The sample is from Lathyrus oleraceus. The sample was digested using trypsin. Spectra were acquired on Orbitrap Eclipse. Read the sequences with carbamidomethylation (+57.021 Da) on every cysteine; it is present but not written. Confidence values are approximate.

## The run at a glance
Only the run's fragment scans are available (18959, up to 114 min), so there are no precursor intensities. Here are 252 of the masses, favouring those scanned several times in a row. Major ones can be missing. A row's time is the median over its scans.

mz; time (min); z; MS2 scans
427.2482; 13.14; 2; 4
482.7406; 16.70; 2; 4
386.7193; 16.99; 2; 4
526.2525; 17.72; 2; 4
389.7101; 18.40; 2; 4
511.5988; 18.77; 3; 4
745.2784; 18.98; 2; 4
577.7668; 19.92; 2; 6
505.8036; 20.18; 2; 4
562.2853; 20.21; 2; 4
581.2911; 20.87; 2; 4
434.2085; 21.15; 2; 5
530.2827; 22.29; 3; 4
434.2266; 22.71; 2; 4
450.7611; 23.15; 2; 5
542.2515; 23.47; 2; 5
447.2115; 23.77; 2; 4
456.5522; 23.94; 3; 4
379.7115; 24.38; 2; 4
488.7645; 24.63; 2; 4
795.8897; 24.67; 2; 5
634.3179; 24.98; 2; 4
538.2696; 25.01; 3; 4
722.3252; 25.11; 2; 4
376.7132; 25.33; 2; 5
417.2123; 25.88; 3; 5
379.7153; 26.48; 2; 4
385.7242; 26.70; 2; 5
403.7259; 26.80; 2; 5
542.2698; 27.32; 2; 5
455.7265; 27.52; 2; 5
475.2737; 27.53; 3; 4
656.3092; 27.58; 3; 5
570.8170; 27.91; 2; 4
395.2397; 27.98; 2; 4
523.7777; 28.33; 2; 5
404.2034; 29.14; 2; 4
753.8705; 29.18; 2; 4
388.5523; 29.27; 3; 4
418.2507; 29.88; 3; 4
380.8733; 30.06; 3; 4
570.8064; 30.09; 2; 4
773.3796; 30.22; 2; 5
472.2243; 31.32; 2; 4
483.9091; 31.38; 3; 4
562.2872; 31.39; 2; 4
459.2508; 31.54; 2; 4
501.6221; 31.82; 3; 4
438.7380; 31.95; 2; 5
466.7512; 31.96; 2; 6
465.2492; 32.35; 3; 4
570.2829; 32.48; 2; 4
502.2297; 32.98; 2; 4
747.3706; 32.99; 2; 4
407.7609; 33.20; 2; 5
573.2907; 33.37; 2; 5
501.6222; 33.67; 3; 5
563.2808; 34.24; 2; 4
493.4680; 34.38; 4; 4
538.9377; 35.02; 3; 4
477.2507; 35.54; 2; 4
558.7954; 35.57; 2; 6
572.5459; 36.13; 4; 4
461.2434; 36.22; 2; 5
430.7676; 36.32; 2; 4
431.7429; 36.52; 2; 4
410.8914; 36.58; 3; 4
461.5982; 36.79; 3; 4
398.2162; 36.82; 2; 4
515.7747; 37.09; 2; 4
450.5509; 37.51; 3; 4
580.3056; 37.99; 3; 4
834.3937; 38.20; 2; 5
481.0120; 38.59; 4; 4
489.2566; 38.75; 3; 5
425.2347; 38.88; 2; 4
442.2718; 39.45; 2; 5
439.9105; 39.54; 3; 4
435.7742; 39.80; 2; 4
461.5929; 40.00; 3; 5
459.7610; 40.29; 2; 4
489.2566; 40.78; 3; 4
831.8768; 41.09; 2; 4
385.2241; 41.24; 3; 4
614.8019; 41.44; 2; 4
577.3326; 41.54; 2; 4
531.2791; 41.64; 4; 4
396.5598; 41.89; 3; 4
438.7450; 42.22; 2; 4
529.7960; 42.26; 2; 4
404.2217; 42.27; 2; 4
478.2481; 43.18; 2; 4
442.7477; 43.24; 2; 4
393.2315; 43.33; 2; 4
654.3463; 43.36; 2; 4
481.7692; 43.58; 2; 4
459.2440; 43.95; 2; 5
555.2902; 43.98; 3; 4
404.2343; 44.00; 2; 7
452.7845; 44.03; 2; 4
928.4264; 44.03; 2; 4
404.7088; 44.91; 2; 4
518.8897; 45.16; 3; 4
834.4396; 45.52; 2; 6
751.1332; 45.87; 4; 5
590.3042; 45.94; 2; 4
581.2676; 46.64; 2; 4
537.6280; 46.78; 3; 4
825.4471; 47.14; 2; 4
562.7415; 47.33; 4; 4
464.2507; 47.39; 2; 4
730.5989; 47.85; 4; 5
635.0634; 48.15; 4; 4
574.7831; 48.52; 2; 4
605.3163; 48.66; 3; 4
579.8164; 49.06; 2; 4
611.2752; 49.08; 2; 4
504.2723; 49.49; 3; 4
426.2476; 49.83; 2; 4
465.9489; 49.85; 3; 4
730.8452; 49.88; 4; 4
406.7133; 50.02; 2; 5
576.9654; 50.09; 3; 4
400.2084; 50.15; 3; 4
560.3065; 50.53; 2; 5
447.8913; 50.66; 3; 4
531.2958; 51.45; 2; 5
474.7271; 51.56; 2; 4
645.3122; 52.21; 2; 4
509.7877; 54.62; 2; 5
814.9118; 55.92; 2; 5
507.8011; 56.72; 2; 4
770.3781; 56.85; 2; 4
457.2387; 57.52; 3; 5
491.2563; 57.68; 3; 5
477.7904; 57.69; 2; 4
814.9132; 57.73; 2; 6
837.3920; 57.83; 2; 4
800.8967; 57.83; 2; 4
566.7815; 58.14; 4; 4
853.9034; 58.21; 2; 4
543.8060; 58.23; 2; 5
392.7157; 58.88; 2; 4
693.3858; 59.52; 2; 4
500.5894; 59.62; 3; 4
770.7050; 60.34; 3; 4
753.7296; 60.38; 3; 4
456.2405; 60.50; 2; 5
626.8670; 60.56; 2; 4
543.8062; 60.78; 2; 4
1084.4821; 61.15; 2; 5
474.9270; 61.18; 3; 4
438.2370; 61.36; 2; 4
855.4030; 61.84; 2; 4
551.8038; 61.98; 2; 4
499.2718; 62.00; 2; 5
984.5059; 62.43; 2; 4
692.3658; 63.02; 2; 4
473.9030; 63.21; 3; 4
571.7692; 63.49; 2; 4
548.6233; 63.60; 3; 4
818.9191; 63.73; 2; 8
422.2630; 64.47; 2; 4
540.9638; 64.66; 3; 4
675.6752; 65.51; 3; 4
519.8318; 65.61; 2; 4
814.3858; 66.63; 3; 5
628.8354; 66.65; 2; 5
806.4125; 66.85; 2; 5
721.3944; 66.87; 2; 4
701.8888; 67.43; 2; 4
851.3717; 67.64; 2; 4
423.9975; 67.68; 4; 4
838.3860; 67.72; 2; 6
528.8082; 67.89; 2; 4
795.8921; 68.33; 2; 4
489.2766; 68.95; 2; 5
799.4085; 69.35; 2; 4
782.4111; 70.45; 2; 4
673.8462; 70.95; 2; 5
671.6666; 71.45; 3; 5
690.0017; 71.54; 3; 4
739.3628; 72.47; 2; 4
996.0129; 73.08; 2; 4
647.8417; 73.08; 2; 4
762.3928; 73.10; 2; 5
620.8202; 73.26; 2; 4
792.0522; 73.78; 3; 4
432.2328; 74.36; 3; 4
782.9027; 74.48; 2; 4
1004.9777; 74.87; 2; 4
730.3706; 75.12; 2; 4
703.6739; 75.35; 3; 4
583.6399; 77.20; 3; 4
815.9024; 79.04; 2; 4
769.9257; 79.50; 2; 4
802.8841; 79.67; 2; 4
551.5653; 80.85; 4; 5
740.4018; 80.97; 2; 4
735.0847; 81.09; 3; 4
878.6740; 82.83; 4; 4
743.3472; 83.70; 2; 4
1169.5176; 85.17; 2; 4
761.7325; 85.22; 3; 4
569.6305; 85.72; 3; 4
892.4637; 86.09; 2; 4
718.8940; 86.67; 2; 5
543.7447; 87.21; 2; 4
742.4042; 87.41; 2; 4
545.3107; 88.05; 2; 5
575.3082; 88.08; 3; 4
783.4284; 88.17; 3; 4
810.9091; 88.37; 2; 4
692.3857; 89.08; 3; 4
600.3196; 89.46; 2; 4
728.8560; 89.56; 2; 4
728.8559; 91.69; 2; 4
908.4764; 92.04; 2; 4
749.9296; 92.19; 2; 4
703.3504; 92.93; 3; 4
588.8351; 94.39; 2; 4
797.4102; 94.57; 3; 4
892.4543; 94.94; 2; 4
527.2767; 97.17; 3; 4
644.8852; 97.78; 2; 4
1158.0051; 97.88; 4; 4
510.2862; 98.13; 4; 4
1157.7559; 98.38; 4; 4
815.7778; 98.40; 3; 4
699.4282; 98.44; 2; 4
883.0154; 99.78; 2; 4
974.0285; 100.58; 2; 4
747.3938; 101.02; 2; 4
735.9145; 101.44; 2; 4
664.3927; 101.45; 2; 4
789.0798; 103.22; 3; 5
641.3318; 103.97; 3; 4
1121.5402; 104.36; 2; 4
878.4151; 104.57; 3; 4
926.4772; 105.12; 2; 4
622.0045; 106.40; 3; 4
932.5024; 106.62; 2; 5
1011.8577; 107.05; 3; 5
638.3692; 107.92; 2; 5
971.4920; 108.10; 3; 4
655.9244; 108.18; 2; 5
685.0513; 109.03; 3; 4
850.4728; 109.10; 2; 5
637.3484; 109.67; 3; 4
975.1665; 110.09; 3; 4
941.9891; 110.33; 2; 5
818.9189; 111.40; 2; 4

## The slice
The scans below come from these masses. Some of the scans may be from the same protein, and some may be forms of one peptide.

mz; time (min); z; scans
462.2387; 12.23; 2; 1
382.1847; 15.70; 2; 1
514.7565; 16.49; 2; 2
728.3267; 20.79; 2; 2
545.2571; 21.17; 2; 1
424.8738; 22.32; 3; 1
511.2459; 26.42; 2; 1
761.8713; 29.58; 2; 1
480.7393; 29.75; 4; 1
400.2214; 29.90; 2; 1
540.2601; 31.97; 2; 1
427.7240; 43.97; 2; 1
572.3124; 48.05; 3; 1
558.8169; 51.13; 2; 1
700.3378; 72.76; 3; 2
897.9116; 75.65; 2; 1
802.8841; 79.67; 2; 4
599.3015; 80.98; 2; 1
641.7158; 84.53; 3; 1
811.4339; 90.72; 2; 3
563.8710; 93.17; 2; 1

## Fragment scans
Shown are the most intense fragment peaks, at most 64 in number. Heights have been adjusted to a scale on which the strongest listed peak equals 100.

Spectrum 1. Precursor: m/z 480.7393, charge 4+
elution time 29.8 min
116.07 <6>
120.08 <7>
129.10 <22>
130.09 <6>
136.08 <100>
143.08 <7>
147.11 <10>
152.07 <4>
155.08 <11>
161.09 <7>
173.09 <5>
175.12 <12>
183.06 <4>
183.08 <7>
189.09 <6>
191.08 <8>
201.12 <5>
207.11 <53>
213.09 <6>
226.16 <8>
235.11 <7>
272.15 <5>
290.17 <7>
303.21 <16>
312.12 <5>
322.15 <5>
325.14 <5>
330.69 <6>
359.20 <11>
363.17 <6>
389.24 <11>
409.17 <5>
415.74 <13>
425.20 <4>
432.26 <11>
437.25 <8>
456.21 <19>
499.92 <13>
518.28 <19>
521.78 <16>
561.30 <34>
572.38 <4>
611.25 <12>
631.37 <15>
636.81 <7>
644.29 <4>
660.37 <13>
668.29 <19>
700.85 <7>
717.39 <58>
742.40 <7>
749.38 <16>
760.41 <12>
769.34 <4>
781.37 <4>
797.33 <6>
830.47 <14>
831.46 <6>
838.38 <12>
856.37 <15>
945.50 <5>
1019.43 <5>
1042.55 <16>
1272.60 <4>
Shortlist: {"AYSTPKDDPDLGVEEKR": "99%"}
Labelled peaks: imm. Y at 136.08 | internal ST-28 at 161.09 | y_1 at 175.12 | internal ST at 189.09 | a_2 at 207.11 | internal DP at 213.09 | internal PK at 226.16 | b_2 at 235.11 | y_2 at 303.21 | y_5^2+ at 330.69 | y_6^2+ at 359.20 | y_7^2+ at 415.74 | y_3 at 432.26 | internal PKDD at 456.21 | y_13^3+ at 499.92 | y_9^2+ at 521.78 | y_4 at 561.30 | y_11^2+ at 636.81 | y_5 at 660.37 | internal PKDDPD at 668.29 | y_12^2+ at 700.85 | y_6 at 717.39 | y_13^2+ at 749.38 | y_7 at 830.47 | y_8 at 945.50 | y_9 at 1042.55 | y_11 at 1272.60

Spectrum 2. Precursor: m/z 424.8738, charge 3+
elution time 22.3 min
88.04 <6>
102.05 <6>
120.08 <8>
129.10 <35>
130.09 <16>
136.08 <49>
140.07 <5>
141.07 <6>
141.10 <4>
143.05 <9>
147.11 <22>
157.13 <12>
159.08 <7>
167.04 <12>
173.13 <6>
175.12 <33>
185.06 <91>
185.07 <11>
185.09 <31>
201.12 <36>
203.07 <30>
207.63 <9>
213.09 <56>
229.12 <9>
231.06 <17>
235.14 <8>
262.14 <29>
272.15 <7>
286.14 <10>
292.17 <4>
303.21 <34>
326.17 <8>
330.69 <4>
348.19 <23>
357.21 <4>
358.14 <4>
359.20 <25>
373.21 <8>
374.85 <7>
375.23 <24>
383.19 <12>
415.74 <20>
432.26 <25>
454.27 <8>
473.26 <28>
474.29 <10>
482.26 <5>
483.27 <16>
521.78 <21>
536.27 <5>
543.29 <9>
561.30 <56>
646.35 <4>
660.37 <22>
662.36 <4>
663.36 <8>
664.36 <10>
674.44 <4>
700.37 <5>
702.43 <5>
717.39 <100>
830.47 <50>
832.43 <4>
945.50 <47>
Against scan 1, this peptide measures about 647.33 Da lighter. The peaks in common include scan 1's y_5, y_5^2+, y_6, y_6^2+, y_7, y_7^2+, y_8 and y_9^2+.
Shortlist: {"DDPDLGVEEKR": "99%"}
Labelled peaks: a_1 at 88.04 | imm. E at 102.05 | y_1 at 175.12 | internal DP-28 at 185.09 | internal DL-28 at 201.12 | a_2 at 203.07 | y_3-18^2+ at 207.63 | internal DP at 213.09 | internal DL at 229.12 | b_2 at 231.06 | y_4-18^2+ at 272.15 | internal DLG at 286.14 | y_2 at 303.21 | internal PDL at 326.17 | y_5^2+ at 330.69 | y_9^3+ at 348.19 | y_6^2+ at 359.20 | internal PDLG at 383.19 | y_7^2+ at 415.74 | y_3 at 432.26 | y_8^2+ at 473.26 | internal PDLGV at 482.26 | y_9^2+ at 521.78 | y_4-18 at 543.29 | y_4 at 561.30 | y_5 at 660.37 | y_6-17 at 700.37 | y_6 at 717.39 | y_7 at 830.47 | y_8 at 945.50

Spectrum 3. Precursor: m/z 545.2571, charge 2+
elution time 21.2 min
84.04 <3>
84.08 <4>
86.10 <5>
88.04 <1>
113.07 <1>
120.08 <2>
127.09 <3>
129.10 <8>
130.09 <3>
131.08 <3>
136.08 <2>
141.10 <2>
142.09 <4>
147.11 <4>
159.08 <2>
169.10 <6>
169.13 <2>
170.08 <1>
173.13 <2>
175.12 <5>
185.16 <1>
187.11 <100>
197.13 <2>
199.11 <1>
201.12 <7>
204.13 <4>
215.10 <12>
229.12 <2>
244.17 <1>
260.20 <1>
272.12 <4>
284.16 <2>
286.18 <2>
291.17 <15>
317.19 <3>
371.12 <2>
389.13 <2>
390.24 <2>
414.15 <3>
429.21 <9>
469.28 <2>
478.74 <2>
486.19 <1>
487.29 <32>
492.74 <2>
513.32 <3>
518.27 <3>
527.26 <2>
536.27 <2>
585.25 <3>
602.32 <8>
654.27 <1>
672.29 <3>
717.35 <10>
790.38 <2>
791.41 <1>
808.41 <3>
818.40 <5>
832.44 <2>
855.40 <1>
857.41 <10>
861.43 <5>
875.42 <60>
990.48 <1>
Shortlist: {"DVGTDDPVSGK": "99%"}
Labelled peaks: imm. K-17 at 84.08 | a_1 at 88.04 | y_1-18 at 129.10 | y_1-17 at 130.09 | internal GT-28 at 131.08 | y_1 at 147.11 | internal GT at 159.08 | internal PV-28 at 169.13 | a_2 at 187.11 | internal PV at 197.13 | y_2 at 204.13 | b_2 at 215.10 | b_3 at 272.12 | internal PVS at 284.16 | y_3 at 291.17 | internal GTDD at 389.13 | y_4 at 390.24 | y_9-18^2+ at 429.21 | y_5-18 at 469.28 | y_10-18^2+ at 478.74 | y_5 at 487.29 | y_6 at 602.32 | y_7 at 717.35 | y_8 at 818.40 | y_9-18 at 857.41 | y_9 at 875.42

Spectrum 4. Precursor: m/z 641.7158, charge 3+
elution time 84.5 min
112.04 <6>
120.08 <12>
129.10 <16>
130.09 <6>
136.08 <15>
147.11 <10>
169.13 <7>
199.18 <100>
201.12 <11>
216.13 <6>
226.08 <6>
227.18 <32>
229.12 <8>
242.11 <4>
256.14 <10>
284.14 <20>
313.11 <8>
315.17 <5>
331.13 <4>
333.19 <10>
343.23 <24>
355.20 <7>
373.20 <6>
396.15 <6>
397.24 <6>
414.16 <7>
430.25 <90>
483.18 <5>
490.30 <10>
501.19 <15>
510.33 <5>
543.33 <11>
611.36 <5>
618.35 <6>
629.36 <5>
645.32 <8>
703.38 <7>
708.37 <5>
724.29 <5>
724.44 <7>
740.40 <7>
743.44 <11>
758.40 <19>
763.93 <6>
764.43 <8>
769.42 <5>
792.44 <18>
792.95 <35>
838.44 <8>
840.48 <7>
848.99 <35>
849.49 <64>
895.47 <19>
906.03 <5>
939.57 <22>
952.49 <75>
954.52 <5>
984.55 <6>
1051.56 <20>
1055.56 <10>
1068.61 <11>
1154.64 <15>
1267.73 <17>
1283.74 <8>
Shortlist: {"LILGGSVSKEPVTVIPWK": "99%"}
Labelled peaks: y_1-18 at 129.10 | y_1-17 at 130.09 | y_1 at 147.11 | a_2 at 199.18 | b_2 at 227.18 | internal LGGS at 315.17 | y_2 at 333.19 | internal KEP at 355.20 | y_3 at 430.25 | internal PVTVI at 510.33 | y_4 at 543.33 | y_6 at 743.44 | y_14^2+ at 763.93 | y_14^2+ iso1 at 764.43 | y_15^2+ at 792.44 | y_15^2+ iso1 at 792.95 | y_16-17^2+ at 840.48 | y_16^2+ at 848.99 | y_16^2+ iso1 at 849.49 | y_8 at 939.57 | y_9 at 1068.61 | y_11 at 1283.74

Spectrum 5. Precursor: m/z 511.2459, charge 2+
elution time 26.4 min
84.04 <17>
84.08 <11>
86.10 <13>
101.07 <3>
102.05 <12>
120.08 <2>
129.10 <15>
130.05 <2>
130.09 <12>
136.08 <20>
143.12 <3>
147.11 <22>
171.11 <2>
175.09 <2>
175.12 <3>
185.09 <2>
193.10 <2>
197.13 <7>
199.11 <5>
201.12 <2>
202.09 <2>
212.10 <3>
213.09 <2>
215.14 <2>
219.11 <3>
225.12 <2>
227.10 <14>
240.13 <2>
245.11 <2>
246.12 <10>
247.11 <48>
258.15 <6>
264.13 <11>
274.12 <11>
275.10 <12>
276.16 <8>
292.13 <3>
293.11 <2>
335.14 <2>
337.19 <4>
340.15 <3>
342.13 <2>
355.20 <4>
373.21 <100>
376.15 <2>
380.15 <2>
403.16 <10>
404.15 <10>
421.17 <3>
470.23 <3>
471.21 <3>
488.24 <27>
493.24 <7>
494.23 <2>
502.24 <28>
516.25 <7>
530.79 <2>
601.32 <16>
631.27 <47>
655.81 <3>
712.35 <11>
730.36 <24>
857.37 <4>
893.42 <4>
Shortlist: {"QYEIDPEK": "99%"}
Labelled peaks: imm. E-18 at 84.04 | imm. K-17 at 84.08 | imm. L/I at 86.10 | a_1 at 101.07 | imm. E at 102.05 | y_1-18 at 129.10 | y_1-17 at 130.09 | imm. Y at 136.08 | y_1 at 147.11 | internal DP-28 at 185.09 | internal PE-28 at 199.11 | internal DP at 213.09 | internal PE at 227.10 | y_2-18 at 258.15 | a_2 at 264.13 | b_2-18 at 274.12 | b_2-17 at 275.10 | y_2 at 276.16 | b_2 at 292.13 | internal YE at 293.11 | internal DPE at 342.13 | y_3-18 at 355.20 | y_3 at 373.21 | b_3-18 at 403.16 | b_3-17 at 404.15 | b_3 at 421.17 | y_4-18 at 470.23 | y_4-17 at 471.21 | y_4 at 488.24 | p-18^2+ at 502.24 | b_4-18 at 516.25 | y_5 at 601.32 | b_5-18 at 631.27 | y_6-18 at 712.35 | y_6 at 730.36 | b_7-18 at 857.37 | y_7 at 893.42

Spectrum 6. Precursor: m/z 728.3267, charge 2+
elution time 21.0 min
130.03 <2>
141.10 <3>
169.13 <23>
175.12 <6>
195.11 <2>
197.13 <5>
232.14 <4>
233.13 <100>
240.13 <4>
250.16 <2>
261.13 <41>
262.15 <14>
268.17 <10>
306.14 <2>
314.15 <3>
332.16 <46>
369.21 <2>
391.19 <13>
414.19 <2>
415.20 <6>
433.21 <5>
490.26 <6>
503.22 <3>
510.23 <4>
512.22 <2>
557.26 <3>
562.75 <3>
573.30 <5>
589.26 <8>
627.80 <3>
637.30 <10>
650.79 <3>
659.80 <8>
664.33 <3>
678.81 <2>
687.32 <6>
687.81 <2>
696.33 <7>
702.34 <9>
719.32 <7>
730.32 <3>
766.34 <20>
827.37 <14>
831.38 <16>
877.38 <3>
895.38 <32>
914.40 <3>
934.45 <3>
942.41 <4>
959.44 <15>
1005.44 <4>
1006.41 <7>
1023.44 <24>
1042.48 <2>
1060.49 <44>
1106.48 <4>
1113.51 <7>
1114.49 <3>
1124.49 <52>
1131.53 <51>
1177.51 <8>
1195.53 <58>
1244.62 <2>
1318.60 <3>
Shortlist: {"M(ox)IATQEEM(ox)VESR": "99%"}
Labelled peaks: y_1 at 175.12 | b_2-64 at 197.13 | a_2 at 233.13 | b_2 at 261.13 | y_2 at 262.15 | b_3-64 at 268.17 | b_3-18 at 314.15 | b_3 at 332.16 | b_4-64 at 369.21 | y_3 at 391.19 | b_4-18 at 415.20 | b_4 at 433.21 | y_4 at 490.26 | y_8-18^2+ at 503.22 | y_8^2+ at 512.22 | y_9^2+ at 562.75 | y_5-64 at 573.30 | y_10-18^2+ at 589.26 | y_5 at 637.30 | y_6-64 at 702.34 | p-18^2+ at 719.32 | y_6 at 766.34 | y_7-64 at 831.38 | y_7-18 at 877.38 | y_7 at 895.38 | y_8-64 at 959.44 | y_8-17 at 1006.41 | y_8 at 1023.44 | y_9-64 at 1060.49 | y_9-18 at 1106.48 | y_9 at 1124.49 | y_10-64 at 1131.53 | y_10-18 at 1177.51 | y_10 at 1195.53 | y_11-64 at 1244.62

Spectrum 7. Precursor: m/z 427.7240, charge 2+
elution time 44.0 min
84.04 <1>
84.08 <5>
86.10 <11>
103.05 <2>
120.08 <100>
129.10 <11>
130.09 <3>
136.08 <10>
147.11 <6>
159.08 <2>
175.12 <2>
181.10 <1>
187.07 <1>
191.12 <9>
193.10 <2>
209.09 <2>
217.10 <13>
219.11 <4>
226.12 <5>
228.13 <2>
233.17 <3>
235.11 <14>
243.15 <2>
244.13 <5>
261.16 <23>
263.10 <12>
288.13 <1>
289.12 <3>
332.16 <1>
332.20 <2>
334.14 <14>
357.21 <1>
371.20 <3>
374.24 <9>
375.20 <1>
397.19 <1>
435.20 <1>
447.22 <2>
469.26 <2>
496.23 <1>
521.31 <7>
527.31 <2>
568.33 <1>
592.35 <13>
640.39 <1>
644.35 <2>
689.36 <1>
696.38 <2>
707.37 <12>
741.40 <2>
Shortlist: {"FDAFINK": "99%"}
Labelled peaks: imm. K-17 at 84.08 | imm. L/I at 86.10 | imm. F at 120.08 | y_1-18 at 129.10 | y_1-17 at 130.09 | y_1 at 147.11 | internal DA-28 at 159.08 | internal DA at 187.07 | internal AF-28 at 191.12 | internal AF at 219.11 | internal IN at 228.13 | a_2 at 235.11 | y_2-18 at 243.15 | y_2-17 at 244.13 | y_2 at 261.16 | b_2 at 263.10 | internal AFI at 332.20 | b_3 at 334.14 | y_3-17 at 357.21 | y_3 at 374.24 | internal FIN at 375.20 | internal DAFI at 447.22 | y_4 at 521.31 | y_5 at 592.35 | y_6-18 at 689.36 | y_6 at 707.37

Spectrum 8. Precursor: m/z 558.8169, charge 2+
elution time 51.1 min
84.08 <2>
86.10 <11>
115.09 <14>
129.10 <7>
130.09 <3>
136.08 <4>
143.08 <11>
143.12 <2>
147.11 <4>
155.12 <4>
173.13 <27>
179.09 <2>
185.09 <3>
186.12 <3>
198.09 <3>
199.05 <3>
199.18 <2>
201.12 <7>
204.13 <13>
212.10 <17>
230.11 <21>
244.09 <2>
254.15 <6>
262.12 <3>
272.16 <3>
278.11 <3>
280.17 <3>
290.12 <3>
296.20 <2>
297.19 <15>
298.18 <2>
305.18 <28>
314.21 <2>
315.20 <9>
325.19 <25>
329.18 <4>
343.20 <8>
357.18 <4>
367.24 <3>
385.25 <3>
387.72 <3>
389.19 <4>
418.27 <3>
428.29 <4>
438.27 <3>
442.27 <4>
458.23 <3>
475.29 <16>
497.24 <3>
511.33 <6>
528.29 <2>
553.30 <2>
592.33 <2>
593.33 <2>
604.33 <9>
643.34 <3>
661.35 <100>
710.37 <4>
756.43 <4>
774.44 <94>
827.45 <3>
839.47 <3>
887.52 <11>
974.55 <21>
Shortlist: {"AASILGEGITGK": "99%"}
Labelled peaks: imm. K-17 at 84.08 | imm. L/I at 86.10 | a_2 at 115.09 | y_1-18 at 129.10 | y_1-17 at 130.09 | b_2 at 143.08 | y_1 at 147.11 | internal SI-28 at 173.13 | y_2-18 at 186.12 | internal SI at 201.12 | y_2 at 204.13 | b_3-18 at 212.10 | b_3 at 230.11 | internal GEG at 244.09 | internal ASI-18 at 254.15 | internal ASI at 272.16 | internal SIL-18 at 296.20 | y_3 at 305.18 | internal SIL at 314.21 | a_4 at 315.20 | b_4-18 at 325.19 | internal GITG at 329.18 | b_4 at 343.20 | internal LGEG at 357.18 | internal ASIL at 385.25 | y_8^2+ at 387.72 | y_4 at 418.27 | b_5-18 at 438.27 | y_5 at 475.29 | y_6 at 604.33 | y_7-18 at 643.34 | y_7 at 661.35 | y_8-18 at 756.43 | y_8 at 774.44 | y_9 at 887.52 | y_10 at 974.55

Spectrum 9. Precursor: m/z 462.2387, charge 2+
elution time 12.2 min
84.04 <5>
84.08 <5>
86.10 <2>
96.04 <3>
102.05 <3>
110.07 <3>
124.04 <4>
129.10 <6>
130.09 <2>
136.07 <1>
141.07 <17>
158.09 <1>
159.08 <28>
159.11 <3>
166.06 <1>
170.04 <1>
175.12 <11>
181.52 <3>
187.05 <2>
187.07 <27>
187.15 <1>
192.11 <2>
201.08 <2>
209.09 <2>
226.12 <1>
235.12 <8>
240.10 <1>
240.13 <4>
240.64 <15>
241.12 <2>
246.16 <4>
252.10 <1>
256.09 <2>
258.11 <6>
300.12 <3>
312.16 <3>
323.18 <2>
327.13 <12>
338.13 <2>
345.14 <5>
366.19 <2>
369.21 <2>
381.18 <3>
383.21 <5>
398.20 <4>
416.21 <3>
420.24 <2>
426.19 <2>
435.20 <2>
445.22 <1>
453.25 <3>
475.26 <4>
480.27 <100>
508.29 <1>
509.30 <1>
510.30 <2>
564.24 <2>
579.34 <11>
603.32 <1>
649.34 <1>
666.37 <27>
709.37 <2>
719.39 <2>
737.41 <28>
Shortlist: {"GEASVPHAR": "99%"}
Labelled peaks: imm. E-18 at 84.04 | imm. E at 102.05 | imm. H at 110.07 | y_1-17 at 158.09 | a_2 at 159.08 | y_1 at 175.12 | b_2 at 187.07 | internal PH at 235.12 | b_3-18 at 240.10 | y_4^2+ at 240.64 | y_2 at 246.16 | b_3 at 258.11 | b_4-18 at 327.13 | b_4 at 345.14 | y_3-17 at 366.19 | y_7^2+ at 369.21 | y_3 at 383.21 | b_5-18 at 426.19 | y_4 at 480.27 | y_5 at 579.34 | y_6-17 at 649.34 | y_6 at 666.37 | y_7-18 at 719.39 | y_7 at 737.41

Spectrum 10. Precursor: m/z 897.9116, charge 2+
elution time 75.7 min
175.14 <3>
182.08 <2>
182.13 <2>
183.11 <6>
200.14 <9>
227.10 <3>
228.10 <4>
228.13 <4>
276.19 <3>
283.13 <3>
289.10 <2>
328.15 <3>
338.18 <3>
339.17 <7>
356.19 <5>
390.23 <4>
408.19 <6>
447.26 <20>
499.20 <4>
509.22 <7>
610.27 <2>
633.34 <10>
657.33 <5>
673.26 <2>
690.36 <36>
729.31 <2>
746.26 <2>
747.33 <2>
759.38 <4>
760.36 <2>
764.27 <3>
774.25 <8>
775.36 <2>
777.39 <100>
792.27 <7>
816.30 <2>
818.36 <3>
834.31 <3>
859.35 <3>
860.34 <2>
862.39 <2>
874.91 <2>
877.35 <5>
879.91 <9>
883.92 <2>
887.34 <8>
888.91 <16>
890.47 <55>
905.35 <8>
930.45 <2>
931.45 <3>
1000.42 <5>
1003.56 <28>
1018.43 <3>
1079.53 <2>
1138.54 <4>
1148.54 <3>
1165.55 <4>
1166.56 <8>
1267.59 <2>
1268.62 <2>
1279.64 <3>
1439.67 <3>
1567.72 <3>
Shortlist: not identified
Part of the spectrum fits: QVQCISFIAHTPETY (2+, m/z 897.43): y_1 at 182.08 | b_2 at 228.13 | y_2 at 283.13 | b_3 at 356.19 | y_4 at 509.22 | y_5 at 610.27 | y_6 at 747.33 | y_8 at 931.45 | y_10 at 1165.55

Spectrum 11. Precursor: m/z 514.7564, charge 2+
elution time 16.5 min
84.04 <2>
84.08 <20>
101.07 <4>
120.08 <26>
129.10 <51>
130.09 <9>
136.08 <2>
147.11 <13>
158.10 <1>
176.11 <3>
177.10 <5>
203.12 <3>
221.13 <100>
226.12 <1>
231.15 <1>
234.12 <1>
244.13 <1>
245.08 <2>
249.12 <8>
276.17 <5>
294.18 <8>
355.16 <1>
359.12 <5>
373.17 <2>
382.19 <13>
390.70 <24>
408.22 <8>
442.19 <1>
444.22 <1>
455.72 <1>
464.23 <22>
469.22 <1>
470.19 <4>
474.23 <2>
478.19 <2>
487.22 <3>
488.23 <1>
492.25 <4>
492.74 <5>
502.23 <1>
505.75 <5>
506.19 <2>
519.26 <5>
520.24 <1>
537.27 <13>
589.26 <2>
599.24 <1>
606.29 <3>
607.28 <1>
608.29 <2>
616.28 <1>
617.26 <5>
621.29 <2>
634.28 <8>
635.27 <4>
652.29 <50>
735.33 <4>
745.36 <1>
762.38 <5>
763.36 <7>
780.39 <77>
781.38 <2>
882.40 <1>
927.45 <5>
Shortlist: {"TFKDENFK": "99%"}
Labelled peaks: imm. E-18 at 84.04 | imm. K-17 at 84.08 | imm. F at 120.08 | y_1-18 at 129.10 | y_1-17 at 130.09 | y_1 at 147.11 | a_2 at 221.13 | internal KD at 244.13 | internal DE at 245.08 | b_2 at 249.12 | y_2-18 at 276.17 | y_2 at 294.18 | internal KDE-18 at 355.16 | internal DEN at 359.12 | internal KDE at 373.17 | y_6-17^2+ at 382.19 | y_6^2+ at 390.70 | y_3 at 408.22 | y_7-17^2+ at 455.72 | y_7^2+ at 464.23 | b_4-18 at 474.23 | internal KDEN at 487.22 | b_4 at 492.25 | p-18^2+ at 505.75 | internal DENF at 506.19 | y_4-18 at 519.26 | y_4-17 at 520.24 | y_4 at 537.27 | b_5 at 621.29 | y_5-18 at 634.28 | y_5-17 at 635.27 | y_5 at 652.29 | b_6 at 735.33 | y_6-18 at 762.38 | y_6-17 at 763.36 | y_6 at 780.39 | b_7 at 882.40 | y_7 at 927.45

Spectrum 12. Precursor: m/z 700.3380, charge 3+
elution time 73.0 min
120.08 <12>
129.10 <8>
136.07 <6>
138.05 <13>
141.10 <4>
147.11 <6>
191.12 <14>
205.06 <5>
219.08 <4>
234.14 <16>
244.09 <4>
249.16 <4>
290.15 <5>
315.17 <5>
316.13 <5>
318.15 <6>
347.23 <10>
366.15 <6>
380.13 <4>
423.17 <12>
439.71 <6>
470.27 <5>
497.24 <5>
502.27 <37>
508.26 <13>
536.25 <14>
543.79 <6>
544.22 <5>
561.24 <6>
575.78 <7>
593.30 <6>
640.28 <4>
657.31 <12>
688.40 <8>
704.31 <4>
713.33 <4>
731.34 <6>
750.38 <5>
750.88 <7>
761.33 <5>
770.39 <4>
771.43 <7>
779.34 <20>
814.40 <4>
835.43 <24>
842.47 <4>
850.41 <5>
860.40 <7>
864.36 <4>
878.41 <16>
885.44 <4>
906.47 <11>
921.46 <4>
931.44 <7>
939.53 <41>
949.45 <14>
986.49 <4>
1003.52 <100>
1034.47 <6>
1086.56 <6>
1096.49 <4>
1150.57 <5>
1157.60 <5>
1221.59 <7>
Shortlist: {"AFM(ox)GIGEGVAMPAM(diox)NNILSK": "70%", "AFM(ox)GIGEGVAM(diox)PAMNNILSK": "15%"}
Too few site-determining ions to place the modification firmly.
Labelled peaks (best match): imm. F at 120.08 | y_1-18 at 129.10 | y_1 at 147.11 | a_2 at 191.12 | y_2 at 234.14 | internal GEG at 244.09 | internal M(ox)GI at 318.15 | y_3 at 347.23 | b_3 at 366.15 | b_4 at 423.17 | a_5 at 508.26 | b_5 at 536.25 | y_10^2+ at 575.78 | y_6 at 688.40 | b_7-18 at 704.31 | b_8-18 at 761.33 | b_8 at 779.34 | b_9-64 at 814.40 | a_9 at 850.41 | b_9-18 at 860.40 | b_9 at 878.41 | b_10-64 at 885.44 | b_10-18 at 931.44 | b_10 at 949.45 | y_10 at 1150.57 | y_11 at 1221.59

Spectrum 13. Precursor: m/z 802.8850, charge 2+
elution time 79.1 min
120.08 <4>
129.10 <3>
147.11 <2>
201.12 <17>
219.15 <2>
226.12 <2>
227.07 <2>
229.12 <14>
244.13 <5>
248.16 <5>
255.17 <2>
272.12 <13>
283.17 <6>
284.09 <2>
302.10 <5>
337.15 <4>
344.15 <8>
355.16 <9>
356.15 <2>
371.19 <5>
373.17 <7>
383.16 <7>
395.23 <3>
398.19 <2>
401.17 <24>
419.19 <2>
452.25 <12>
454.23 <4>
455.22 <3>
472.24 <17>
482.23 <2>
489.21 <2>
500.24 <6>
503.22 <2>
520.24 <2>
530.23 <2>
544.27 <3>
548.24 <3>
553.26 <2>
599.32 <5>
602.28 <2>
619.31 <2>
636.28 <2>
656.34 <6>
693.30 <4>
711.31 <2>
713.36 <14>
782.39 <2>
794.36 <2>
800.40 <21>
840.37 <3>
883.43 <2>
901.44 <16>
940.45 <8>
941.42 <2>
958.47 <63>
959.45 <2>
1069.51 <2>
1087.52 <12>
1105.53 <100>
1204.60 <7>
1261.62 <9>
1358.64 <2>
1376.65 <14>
Shortlist: {"VEDGVFGTSGGFGFTK": "99%"}
Labelled peaks: imm. F at 120.08 | y_1-18 at 129.10 | y_1 at 147.11 | a_2 at 201.12 | b_2 at 229.12 | y_2 at 248.16 | internal DGV at 272.12 | internal EDG-18 at 284.09 | internal EDG at 302.10 | b_3 at 344.15 | a_4 at 373.17 | b_4-18 at 383.16 | y_3 at 395.23 | b_4 at 401.17 | internal DGVF at 419.19 | y_4 at 452.25 | a_5 at 472.24 | b_5-18 at 482.23 | b_5 at 500.24 | y_11-18^2+ at 544.27 | y_5 at 599.32 | y_6 at 656.34 | y_7 at 713.36 | y_8-18 at 782.39 | y_8 at 800.40 | y_9-18 at 883.43 | y_9 at 901.44 | y_10-18 at 940.45 | y_10 at 958.47 | y_11-18 at 1087.52 | y_11 at 1105.53 | y_12 at 1204.60 | y_13 at 1261.62 | y_14-18 at 1358.64 | y_14 at 1376.65

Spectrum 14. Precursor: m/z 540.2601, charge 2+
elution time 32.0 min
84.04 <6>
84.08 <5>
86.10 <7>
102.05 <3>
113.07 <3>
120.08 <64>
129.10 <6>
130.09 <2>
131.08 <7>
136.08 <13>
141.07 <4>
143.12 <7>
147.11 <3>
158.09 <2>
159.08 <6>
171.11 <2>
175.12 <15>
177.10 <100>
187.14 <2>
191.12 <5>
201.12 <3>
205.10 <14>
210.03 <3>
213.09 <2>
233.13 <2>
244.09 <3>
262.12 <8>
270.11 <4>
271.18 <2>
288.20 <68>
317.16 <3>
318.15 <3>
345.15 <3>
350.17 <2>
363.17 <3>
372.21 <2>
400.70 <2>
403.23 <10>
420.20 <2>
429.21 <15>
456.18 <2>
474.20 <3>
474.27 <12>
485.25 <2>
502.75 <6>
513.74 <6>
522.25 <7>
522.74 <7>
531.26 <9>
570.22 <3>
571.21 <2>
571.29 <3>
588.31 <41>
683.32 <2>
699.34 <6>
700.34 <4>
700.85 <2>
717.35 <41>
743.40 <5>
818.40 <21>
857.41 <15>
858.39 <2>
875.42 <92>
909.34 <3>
Shortlist: {"GFGTENADLR": "99%"}
Labelled peaks: imm. E-18 at 84.04 | imm. L/I at 86.10 | imm. E at 102.05 | imm. F at 120.08 | internal GT-28 at 131.08 | internal GT-18 at 141.07 | y_1-17 at 158.09 | internal GT at 159.08 | y_1 at 175.12 | a_2 at 177.10 | b_2 at 205.10 | internal EN at 244.09 | b_3 at 262.12 | y_2-17 at 271.18 | y_2 at 288.20 | b_4-18 at 345.15 | b_4 at 363.17 | y_7-18^2+ at 400.70 | y_3 at 403.23 | y_8-18^2+ at 429.21 | b_5-18 at 474.20 | y_4 at 474.27 | y_9-18^2+ at 502.75 | p-18^2+ at 531.26 | y_5-17 at 571.29 | y_5 at 588.31 | y_6-18 at 699.34 | y_6 at 717.35 | y_7 at 818.40 | y_8-18 at 857.41 | y_8-17 at 858.39 | y_8 at 875.42

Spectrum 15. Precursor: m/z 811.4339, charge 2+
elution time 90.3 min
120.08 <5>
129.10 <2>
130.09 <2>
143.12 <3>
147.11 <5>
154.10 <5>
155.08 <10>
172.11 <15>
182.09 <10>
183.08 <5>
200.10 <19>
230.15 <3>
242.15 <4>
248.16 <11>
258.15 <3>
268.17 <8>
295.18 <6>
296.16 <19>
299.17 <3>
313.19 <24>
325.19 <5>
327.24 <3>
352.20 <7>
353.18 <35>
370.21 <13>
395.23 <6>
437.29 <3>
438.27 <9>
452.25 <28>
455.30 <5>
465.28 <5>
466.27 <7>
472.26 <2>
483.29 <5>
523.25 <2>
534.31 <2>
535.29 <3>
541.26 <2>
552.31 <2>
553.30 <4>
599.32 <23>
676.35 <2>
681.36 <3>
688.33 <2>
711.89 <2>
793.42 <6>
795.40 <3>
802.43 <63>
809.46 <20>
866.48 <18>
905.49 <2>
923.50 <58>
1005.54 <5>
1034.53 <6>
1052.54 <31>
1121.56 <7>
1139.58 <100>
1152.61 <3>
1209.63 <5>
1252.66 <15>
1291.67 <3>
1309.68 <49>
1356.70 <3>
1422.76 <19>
Shortlist: {"QALGLSEGGPLFGFTK": "99%"}
Labelled peaks: imm. F at 120.08 | y_1-18 at 129.10 | y_1-17 at 130.09 | y_1 at 147.11 | internal GP at 155.08 | a_2 at 172.11 | b_2-18 at 182.09 | b_2-17 at 183.08 | b_2 at 200.10 | y_2-18 at 230.15 | internal ALG at 242.15 | y_2 at 248.16 | internal GLS at 258.15 | internal GPL at 268.17 | b_3-18 at 295.18 | b_3-17 at 296.16 | b_3 at 313.19 | internal GGPL at 325.19 | b_4-18 at 352.20 | b_4-17 at 353.18 | b_4 at 370.21 | y_3 at 395.23 | y_4 at 452.25 | a_5 at 455.30 | b_5-18 at 465.28 | b_5-17 at 466.27 | b_5 at 483.29 | b_6-18 at 552.31 | b_6-17 at 553.30 | y_5 at 599.32 | b_7-18 at 681.36 | y_14^2+ at 711.89 | b_9-18 at 795.40 | p-18^2+ at 802.43 | y_7 at 809.46 | y_8 at 866.48 | y_9-18 at 905.49 | y_9 at 923.50 | b_11-18 at 1005.54 | y_10-18 at 1034.53 | y_10 at 1052.54 | y_11-18 at 1121.56 | y_11 at 1139.58 | b_12-18 at 1152.61 | b_13-18 at 1209.63 | y_12 at 1252.66 | y_13-18 at 1291.67 | y_13 at 1309.68 | b_14-18 at 1356.70 | y_14 at 1422.76

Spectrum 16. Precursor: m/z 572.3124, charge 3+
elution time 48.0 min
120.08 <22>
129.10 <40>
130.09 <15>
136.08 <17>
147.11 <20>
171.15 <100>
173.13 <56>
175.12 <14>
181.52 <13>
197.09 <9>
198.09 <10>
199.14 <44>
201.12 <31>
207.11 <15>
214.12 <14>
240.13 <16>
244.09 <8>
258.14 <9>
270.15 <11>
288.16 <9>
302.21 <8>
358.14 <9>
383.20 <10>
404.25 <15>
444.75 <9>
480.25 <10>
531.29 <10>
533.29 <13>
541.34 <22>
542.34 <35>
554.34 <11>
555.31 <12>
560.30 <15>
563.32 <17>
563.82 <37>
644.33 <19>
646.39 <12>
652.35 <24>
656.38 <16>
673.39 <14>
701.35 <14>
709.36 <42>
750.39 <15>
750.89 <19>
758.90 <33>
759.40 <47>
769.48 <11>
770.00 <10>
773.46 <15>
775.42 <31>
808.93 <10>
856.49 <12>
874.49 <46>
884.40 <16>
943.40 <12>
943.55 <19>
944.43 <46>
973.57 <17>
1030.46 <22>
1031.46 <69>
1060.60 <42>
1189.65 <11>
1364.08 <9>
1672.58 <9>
Shortlist: {"VVVNNESVVELEKEK": "99%"}
Labelled peaks: y_1-18 at 129.10 | y_1-17 at 130.09 | y_1 at 147.11 | a_2 at 171.15 | b_2 at 199.14 | y_2-18 at 258.14 | internal NNE at 358.14 | y_3 at 404.25 | y_4 at 533.29 | y_5 at 646.39 | y_11^2+ at 652.35 | y_12^2+ at 709.36 | y_13-17^2+ at 750.39 | y_13-17^2+ iso1 at 750.89 | y_13^2+ at 758.90 | y_13^2+ iso1 at 759.40 | y_6 at 775.42 | y_7-18 at 856.49 | y_7 at 874.49 | y_8 at 973.57 | y_9 at 1060.60 | y_10 at 1189.65

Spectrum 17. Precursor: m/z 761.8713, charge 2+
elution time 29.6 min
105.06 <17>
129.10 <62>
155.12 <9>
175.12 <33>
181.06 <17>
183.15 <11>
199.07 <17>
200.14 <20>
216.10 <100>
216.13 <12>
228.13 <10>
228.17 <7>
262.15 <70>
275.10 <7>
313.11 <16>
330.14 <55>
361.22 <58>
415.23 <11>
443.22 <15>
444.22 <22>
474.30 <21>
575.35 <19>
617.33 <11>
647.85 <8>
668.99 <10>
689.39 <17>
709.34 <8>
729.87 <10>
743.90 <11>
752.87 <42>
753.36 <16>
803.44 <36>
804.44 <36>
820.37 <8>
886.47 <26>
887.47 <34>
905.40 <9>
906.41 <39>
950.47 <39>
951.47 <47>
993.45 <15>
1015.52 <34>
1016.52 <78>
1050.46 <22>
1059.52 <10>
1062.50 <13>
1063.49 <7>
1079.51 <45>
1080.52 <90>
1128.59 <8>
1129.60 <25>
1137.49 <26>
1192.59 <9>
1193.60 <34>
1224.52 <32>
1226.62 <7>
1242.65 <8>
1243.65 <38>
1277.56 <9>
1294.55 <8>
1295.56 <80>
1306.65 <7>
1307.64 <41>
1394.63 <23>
Shortlist: {"SQNLEM(ox)NNTIVSR isolated at M+1": "99%"}
Labelled peaks: y_1 at 175.12 | b_2-17 at 199.07 | b_2 at 216.10 | y_2 at 262.15 | b_3-17 at 313.11 | b_3 at 330.14 | y_3 at 361.22 | a_4 at 415.23 | b_4 at 443.22 | y_4 at 474.30 | y_5 at 575.35 | y_6 at 689.39 | y_12-17^2+ at 709.34 | y_7 at 803.44 | y_7 iso1 at 804.44 | y_8-64 at 886.47 | y_8-64 iso1 at 887.47 | y_8 at 950.47 | y_8 iso1 at 951.47 | y_9-64 at 1015.52 | y_9-64 iso1 at 1016.52 | y_9 at 1079.51 | y_9 iso1 at 1080.52 | y_11 at 1306.65

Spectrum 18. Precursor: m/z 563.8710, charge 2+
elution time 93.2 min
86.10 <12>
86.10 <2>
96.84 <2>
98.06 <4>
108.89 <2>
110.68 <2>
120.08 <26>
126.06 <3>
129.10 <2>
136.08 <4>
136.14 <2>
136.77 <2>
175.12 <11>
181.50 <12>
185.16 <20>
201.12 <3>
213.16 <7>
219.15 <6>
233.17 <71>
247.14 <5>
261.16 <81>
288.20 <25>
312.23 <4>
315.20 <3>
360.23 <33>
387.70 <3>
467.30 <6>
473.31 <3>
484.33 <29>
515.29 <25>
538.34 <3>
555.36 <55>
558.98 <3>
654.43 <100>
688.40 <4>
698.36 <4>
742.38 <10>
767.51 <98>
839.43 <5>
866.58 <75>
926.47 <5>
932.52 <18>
Shortlist: {"LFVIVAPVLR": "99%"}
Labelled peaks: imm. L/I at 86.10 | imm. F at 120.08 | y_1 at 175.12 | internal VI-28 at 185.16 | internal VI at 213.16 | internal FV-28 at 219.15 | a_2 at 233.17 | internal FV at 247.14 | b_2 at 261.16 | y_2 at 288.20 | internal VIV at 312.23 | b_3 at 360.23 | y_4-17 at 467.30 | b_4 at 473.31 | y_4 at 484.33 | y_5-17 at 538.34 | y_5 at 555.36 | y_6 at 654.43 | y_7 at 767.51 | y_8 at 866.58

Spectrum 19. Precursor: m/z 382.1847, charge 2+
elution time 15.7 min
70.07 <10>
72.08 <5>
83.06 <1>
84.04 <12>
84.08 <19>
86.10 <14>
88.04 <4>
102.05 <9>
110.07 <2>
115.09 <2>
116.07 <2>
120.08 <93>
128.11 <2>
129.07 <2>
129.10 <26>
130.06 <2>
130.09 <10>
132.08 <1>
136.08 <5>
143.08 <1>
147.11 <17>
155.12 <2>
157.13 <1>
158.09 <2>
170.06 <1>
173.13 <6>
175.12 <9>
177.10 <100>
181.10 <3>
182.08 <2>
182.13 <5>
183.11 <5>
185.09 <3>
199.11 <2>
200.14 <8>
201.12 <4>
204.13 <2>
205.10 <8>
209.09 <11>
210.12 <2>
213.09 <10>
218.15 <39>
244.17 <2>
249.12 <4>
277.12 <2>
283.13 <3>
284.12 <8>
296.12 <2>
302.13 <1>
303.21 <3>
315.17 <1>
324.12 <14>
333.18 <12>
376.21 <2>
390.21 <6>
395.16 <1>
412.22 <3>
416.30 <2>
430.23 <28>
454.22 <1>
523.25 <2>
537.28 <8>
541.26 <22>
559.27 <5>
Shortlist: {"GFEPDAK": "98%"}
Labelled peaks: imm. P at 70.07 | imm. E-18 at 84.04 | imm. K-17 at 84.08 | imm. D at 88.04 | imm. E at 102.05 | imm. F at 120.08 | y_1-18 at 129.10 | y_1-17 at 130.09 | y_1 at 147.11 | a_2 at 177.10 | internal PD-28 at 185.09 | y_2-18 at 200.14 | y_2-17 at 201.12 | b_2 at 205.10 | internal PD at 213.09 | y_2 at 218.15 | internal FE-28 at 249.12 | internal FE at 277.12 | internal PDA at 284.12 | y_3-18 at 315.17 | y_3 at 333.18 | y_4-18 at 412.22 | y_4 at 430.23 | y_5-18 at 541.26 | y_5 at 559.27

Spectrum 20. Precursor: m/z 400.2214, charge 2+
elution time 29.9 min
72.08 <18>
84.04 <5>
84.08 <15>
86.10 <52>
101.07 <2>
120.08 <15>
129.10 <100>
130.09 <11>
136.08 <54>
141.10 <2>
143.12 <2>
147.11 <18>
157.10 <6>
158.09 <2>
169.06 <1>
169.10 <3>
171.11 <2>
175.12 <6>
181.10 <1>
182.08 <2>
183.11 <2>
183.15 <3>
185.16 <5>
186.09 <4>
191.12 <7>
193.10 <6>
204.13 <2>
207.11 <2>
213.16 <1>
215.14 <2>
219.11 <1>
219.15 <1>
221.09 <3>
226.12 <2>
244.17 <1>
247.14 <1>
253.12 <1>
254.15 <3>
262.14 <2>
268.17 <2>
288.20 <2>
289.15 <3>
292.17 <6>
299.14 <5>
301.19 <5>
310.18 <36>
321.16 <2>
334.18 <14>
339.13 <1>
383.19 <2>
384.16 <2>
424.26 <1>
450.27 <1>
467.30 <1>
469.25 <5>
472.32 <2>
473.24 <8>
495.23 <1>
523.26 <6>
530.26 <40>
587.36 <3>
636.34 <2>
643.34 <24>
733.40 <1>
Shortlist: {"GVIGYYK": "98%"}
Labelled peaks: imm. V at 72.08 | imm. K-17 at 84.08 | imm. L/I at 86.10 | a_2 at 129.10 | y_1-17 at 130.09 | imm. Y at 136.08 | internal IG-28 at 143.12 | y_1 at 147.11 | b_2 at 157.10 | internal IG at 171.11 | internal VI-28 at 185.16 | internal GY-28 at 193.10 | internal VI at 213.16 | internal GY at 221.09 | y_2-18 at 292.17 | y_2 at 310.18 | internal IGY at 334.18 | internal GYY at 384.16 | y_3 at 473.24 | y_4 at 530.26 | y_5 at 643.34
Likely interfering peptide: AKPAVPLGGAYR (3+, m/z 400.57): y_1 at 175.12 | b_5 at 467.30 | y_5 at 523.26 | y_6 at 636.34 | y_7 at 733.40

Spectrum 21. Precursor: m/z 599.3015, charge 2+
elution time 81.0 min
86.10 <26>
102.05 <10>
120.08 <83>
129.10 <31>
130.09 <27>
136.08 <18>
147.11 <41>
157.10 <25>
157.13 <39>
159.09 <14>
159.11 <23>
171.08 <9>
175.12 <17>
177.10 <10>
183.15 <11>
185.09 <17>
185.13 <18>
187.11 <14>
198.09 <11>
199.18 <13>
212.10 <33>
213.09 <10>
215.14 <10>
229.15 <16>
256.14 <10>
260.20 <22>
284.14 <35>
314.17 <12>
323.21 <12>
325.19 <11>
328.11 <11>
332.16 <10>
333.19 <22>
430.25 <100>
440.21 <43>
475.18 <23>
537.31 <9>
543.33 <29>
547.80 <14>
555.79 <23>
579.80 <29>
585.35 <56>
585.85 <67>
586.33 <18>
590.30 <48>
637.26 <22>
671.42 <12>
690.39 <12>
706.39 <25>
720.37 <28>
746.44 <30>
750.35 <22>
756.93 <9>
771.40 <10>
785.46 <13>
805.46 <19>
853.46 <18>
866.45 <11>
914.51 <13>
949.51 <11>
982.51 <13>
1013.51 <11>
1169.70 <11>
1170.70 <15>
Shortlist: {"QSEFYLPWK": "99%"}
Labelled peaks: imm. L/I at 86.10 | imm. E at 102.05 | imm. F at 120.08 | y_1-18 at 129.10 | y_1-17 at 130.09 | imm. Y at 136.08 | y_1 at 147.11 | imm. W at 159.09 | b_2-18 at 198.09 | b_3-17 at 328.11 | y_2 at 333.19 | y_3 at 430.25 | b_4-17 at 475.18 | y_4 at 543.33 | p-18^2+ at 590.30 | b_5-18 at 637.26 | y_5 at 706.39 | b_6-18 at 750.35 | y_6 at 853.46 | y_7 at 982.51
Likely interfering peptide: AIELPDPM(ox)ENAGAALIR (3+, m/z 599.65): y_1 at 175.12 | b_2 at 185.13 | b_3 at 314.17 | y_7 at 671.42 | y_8 at 785.46 | y_9 at 914.51

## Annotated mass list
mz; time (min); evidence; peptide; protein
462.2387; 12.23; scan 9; GEASVPHAR; Thioredoxin-like protein HCF164, chloroplastic (A0A9D4YHQ4)
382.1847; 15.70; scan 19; GFEPDAK; ARGF
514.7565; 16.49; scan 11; TFKDENFK; Peptidyl-prolyl cis-trans isomerase (A0A9D5ABT5)
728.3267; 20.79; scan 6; M(ox)IATQEEM(ox)VESR; NADH dehydrogenase [ubiquinone] 1 beta subcomplex subunit 7 (A0A9D5A8C7)
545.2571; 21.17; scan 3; DVGTDDPVSGK; Embryo defective 1703 (A0A9D4XNW4)
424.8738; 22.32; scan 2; DDPDLGVEEKR; Ascorbate transporter (A0A9D4XMV0)
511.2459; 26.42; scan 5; QYEIDPEK; Uncharacterized protein (A0A9D4WTL2)
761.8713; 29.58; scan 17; SQNLEM(ox)NNTIVSR isolated at M+1; Embryo defective 1703 (A0A9D4XNW4)
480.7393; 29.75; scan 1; AYSTPKDDPDLGVEEKR; Ascorbate transporter (A0A9D4XMV0)
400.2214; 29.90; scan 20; GVIGYYK; Aminotransferase class I/classII large domain-containing protein (A0A9D4ZXV3)
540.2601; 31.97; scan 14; GFGTENADLR; CRAL-TRIO domain-containing protein (A0A9D4X9S3)
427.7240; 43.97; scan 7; FDAFINK; HR-like lesion-inducer (A0A9D4XSC9)
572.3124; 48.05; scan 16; VVVNNESVVELEKEK; Embryo defective 1703 (A0A9D4XNW4)
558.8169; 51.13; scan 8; AASILGEGITGK; Photosystem II 22 kDa protein, chloroplastic (A0A0N7BU01)
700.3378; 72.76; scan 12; AFM(ox)GIGEGVAMPAM(diox)NNILSK (site uncertain); Ascorbate transporter (A0A9D4XMV0)
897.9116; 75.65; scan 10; unknown; -
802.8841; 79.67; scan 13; VEDGVFGTSGGFGFTK; Photosystem II 22 kDa protein, chloroplastic (A0A0N7BU01)
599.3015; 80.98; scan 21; QSEFYLPWK; NADH dehydrogenase [ubiquinone] 1 beta subcomplex subunit 7 (A0A9D5A8C7)
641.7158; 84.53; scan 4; LILGGSVSKEPVTVIPWK; Ascorbate transporter (A0A9D4XMV0)
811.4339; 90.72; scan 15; QALGLSEGGPLFGFTK; Photosystem II 22 kDa protein, chloroplastic (A0A0N7BU01)
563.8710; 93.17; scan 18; LFVIVAPVLR; PsbP domain-containing protein 4 (A0A9D4WMT5)

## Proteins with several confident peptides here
- Scans 1, 2, 4 and 12: 4 peptides of Ascorbate transporter (KIW84_045294, A0A9D4XMV0). These scans cover residues 278-297 and 357-391 of its 588 residues.
- Scans 3, 16 and 17: 3 peptides of Embryo defective 1703 (KIW84_045466, A0A9D4XNW4). These scans cover residues 107-121, 394-404 and 559-571 of its 1341 residues.
- Scans 6 and 21: 2 peptides of NADH dehydrogenase [ubiquinone] 1 beta subcomplex subunit 7 (KIW84_066230, A0A9D5A8C7). These scans cover residues 10-21 and 42-50 of its 102 residues.
- Scans 8, 13 and 15: 3 peptides of Photosystem II 22 kDa protein, chloroplastic (KIW84_052636, A0A0N7BU01). These scans cover residues 80-95, 110-121 and 182-197 of its 270 residues.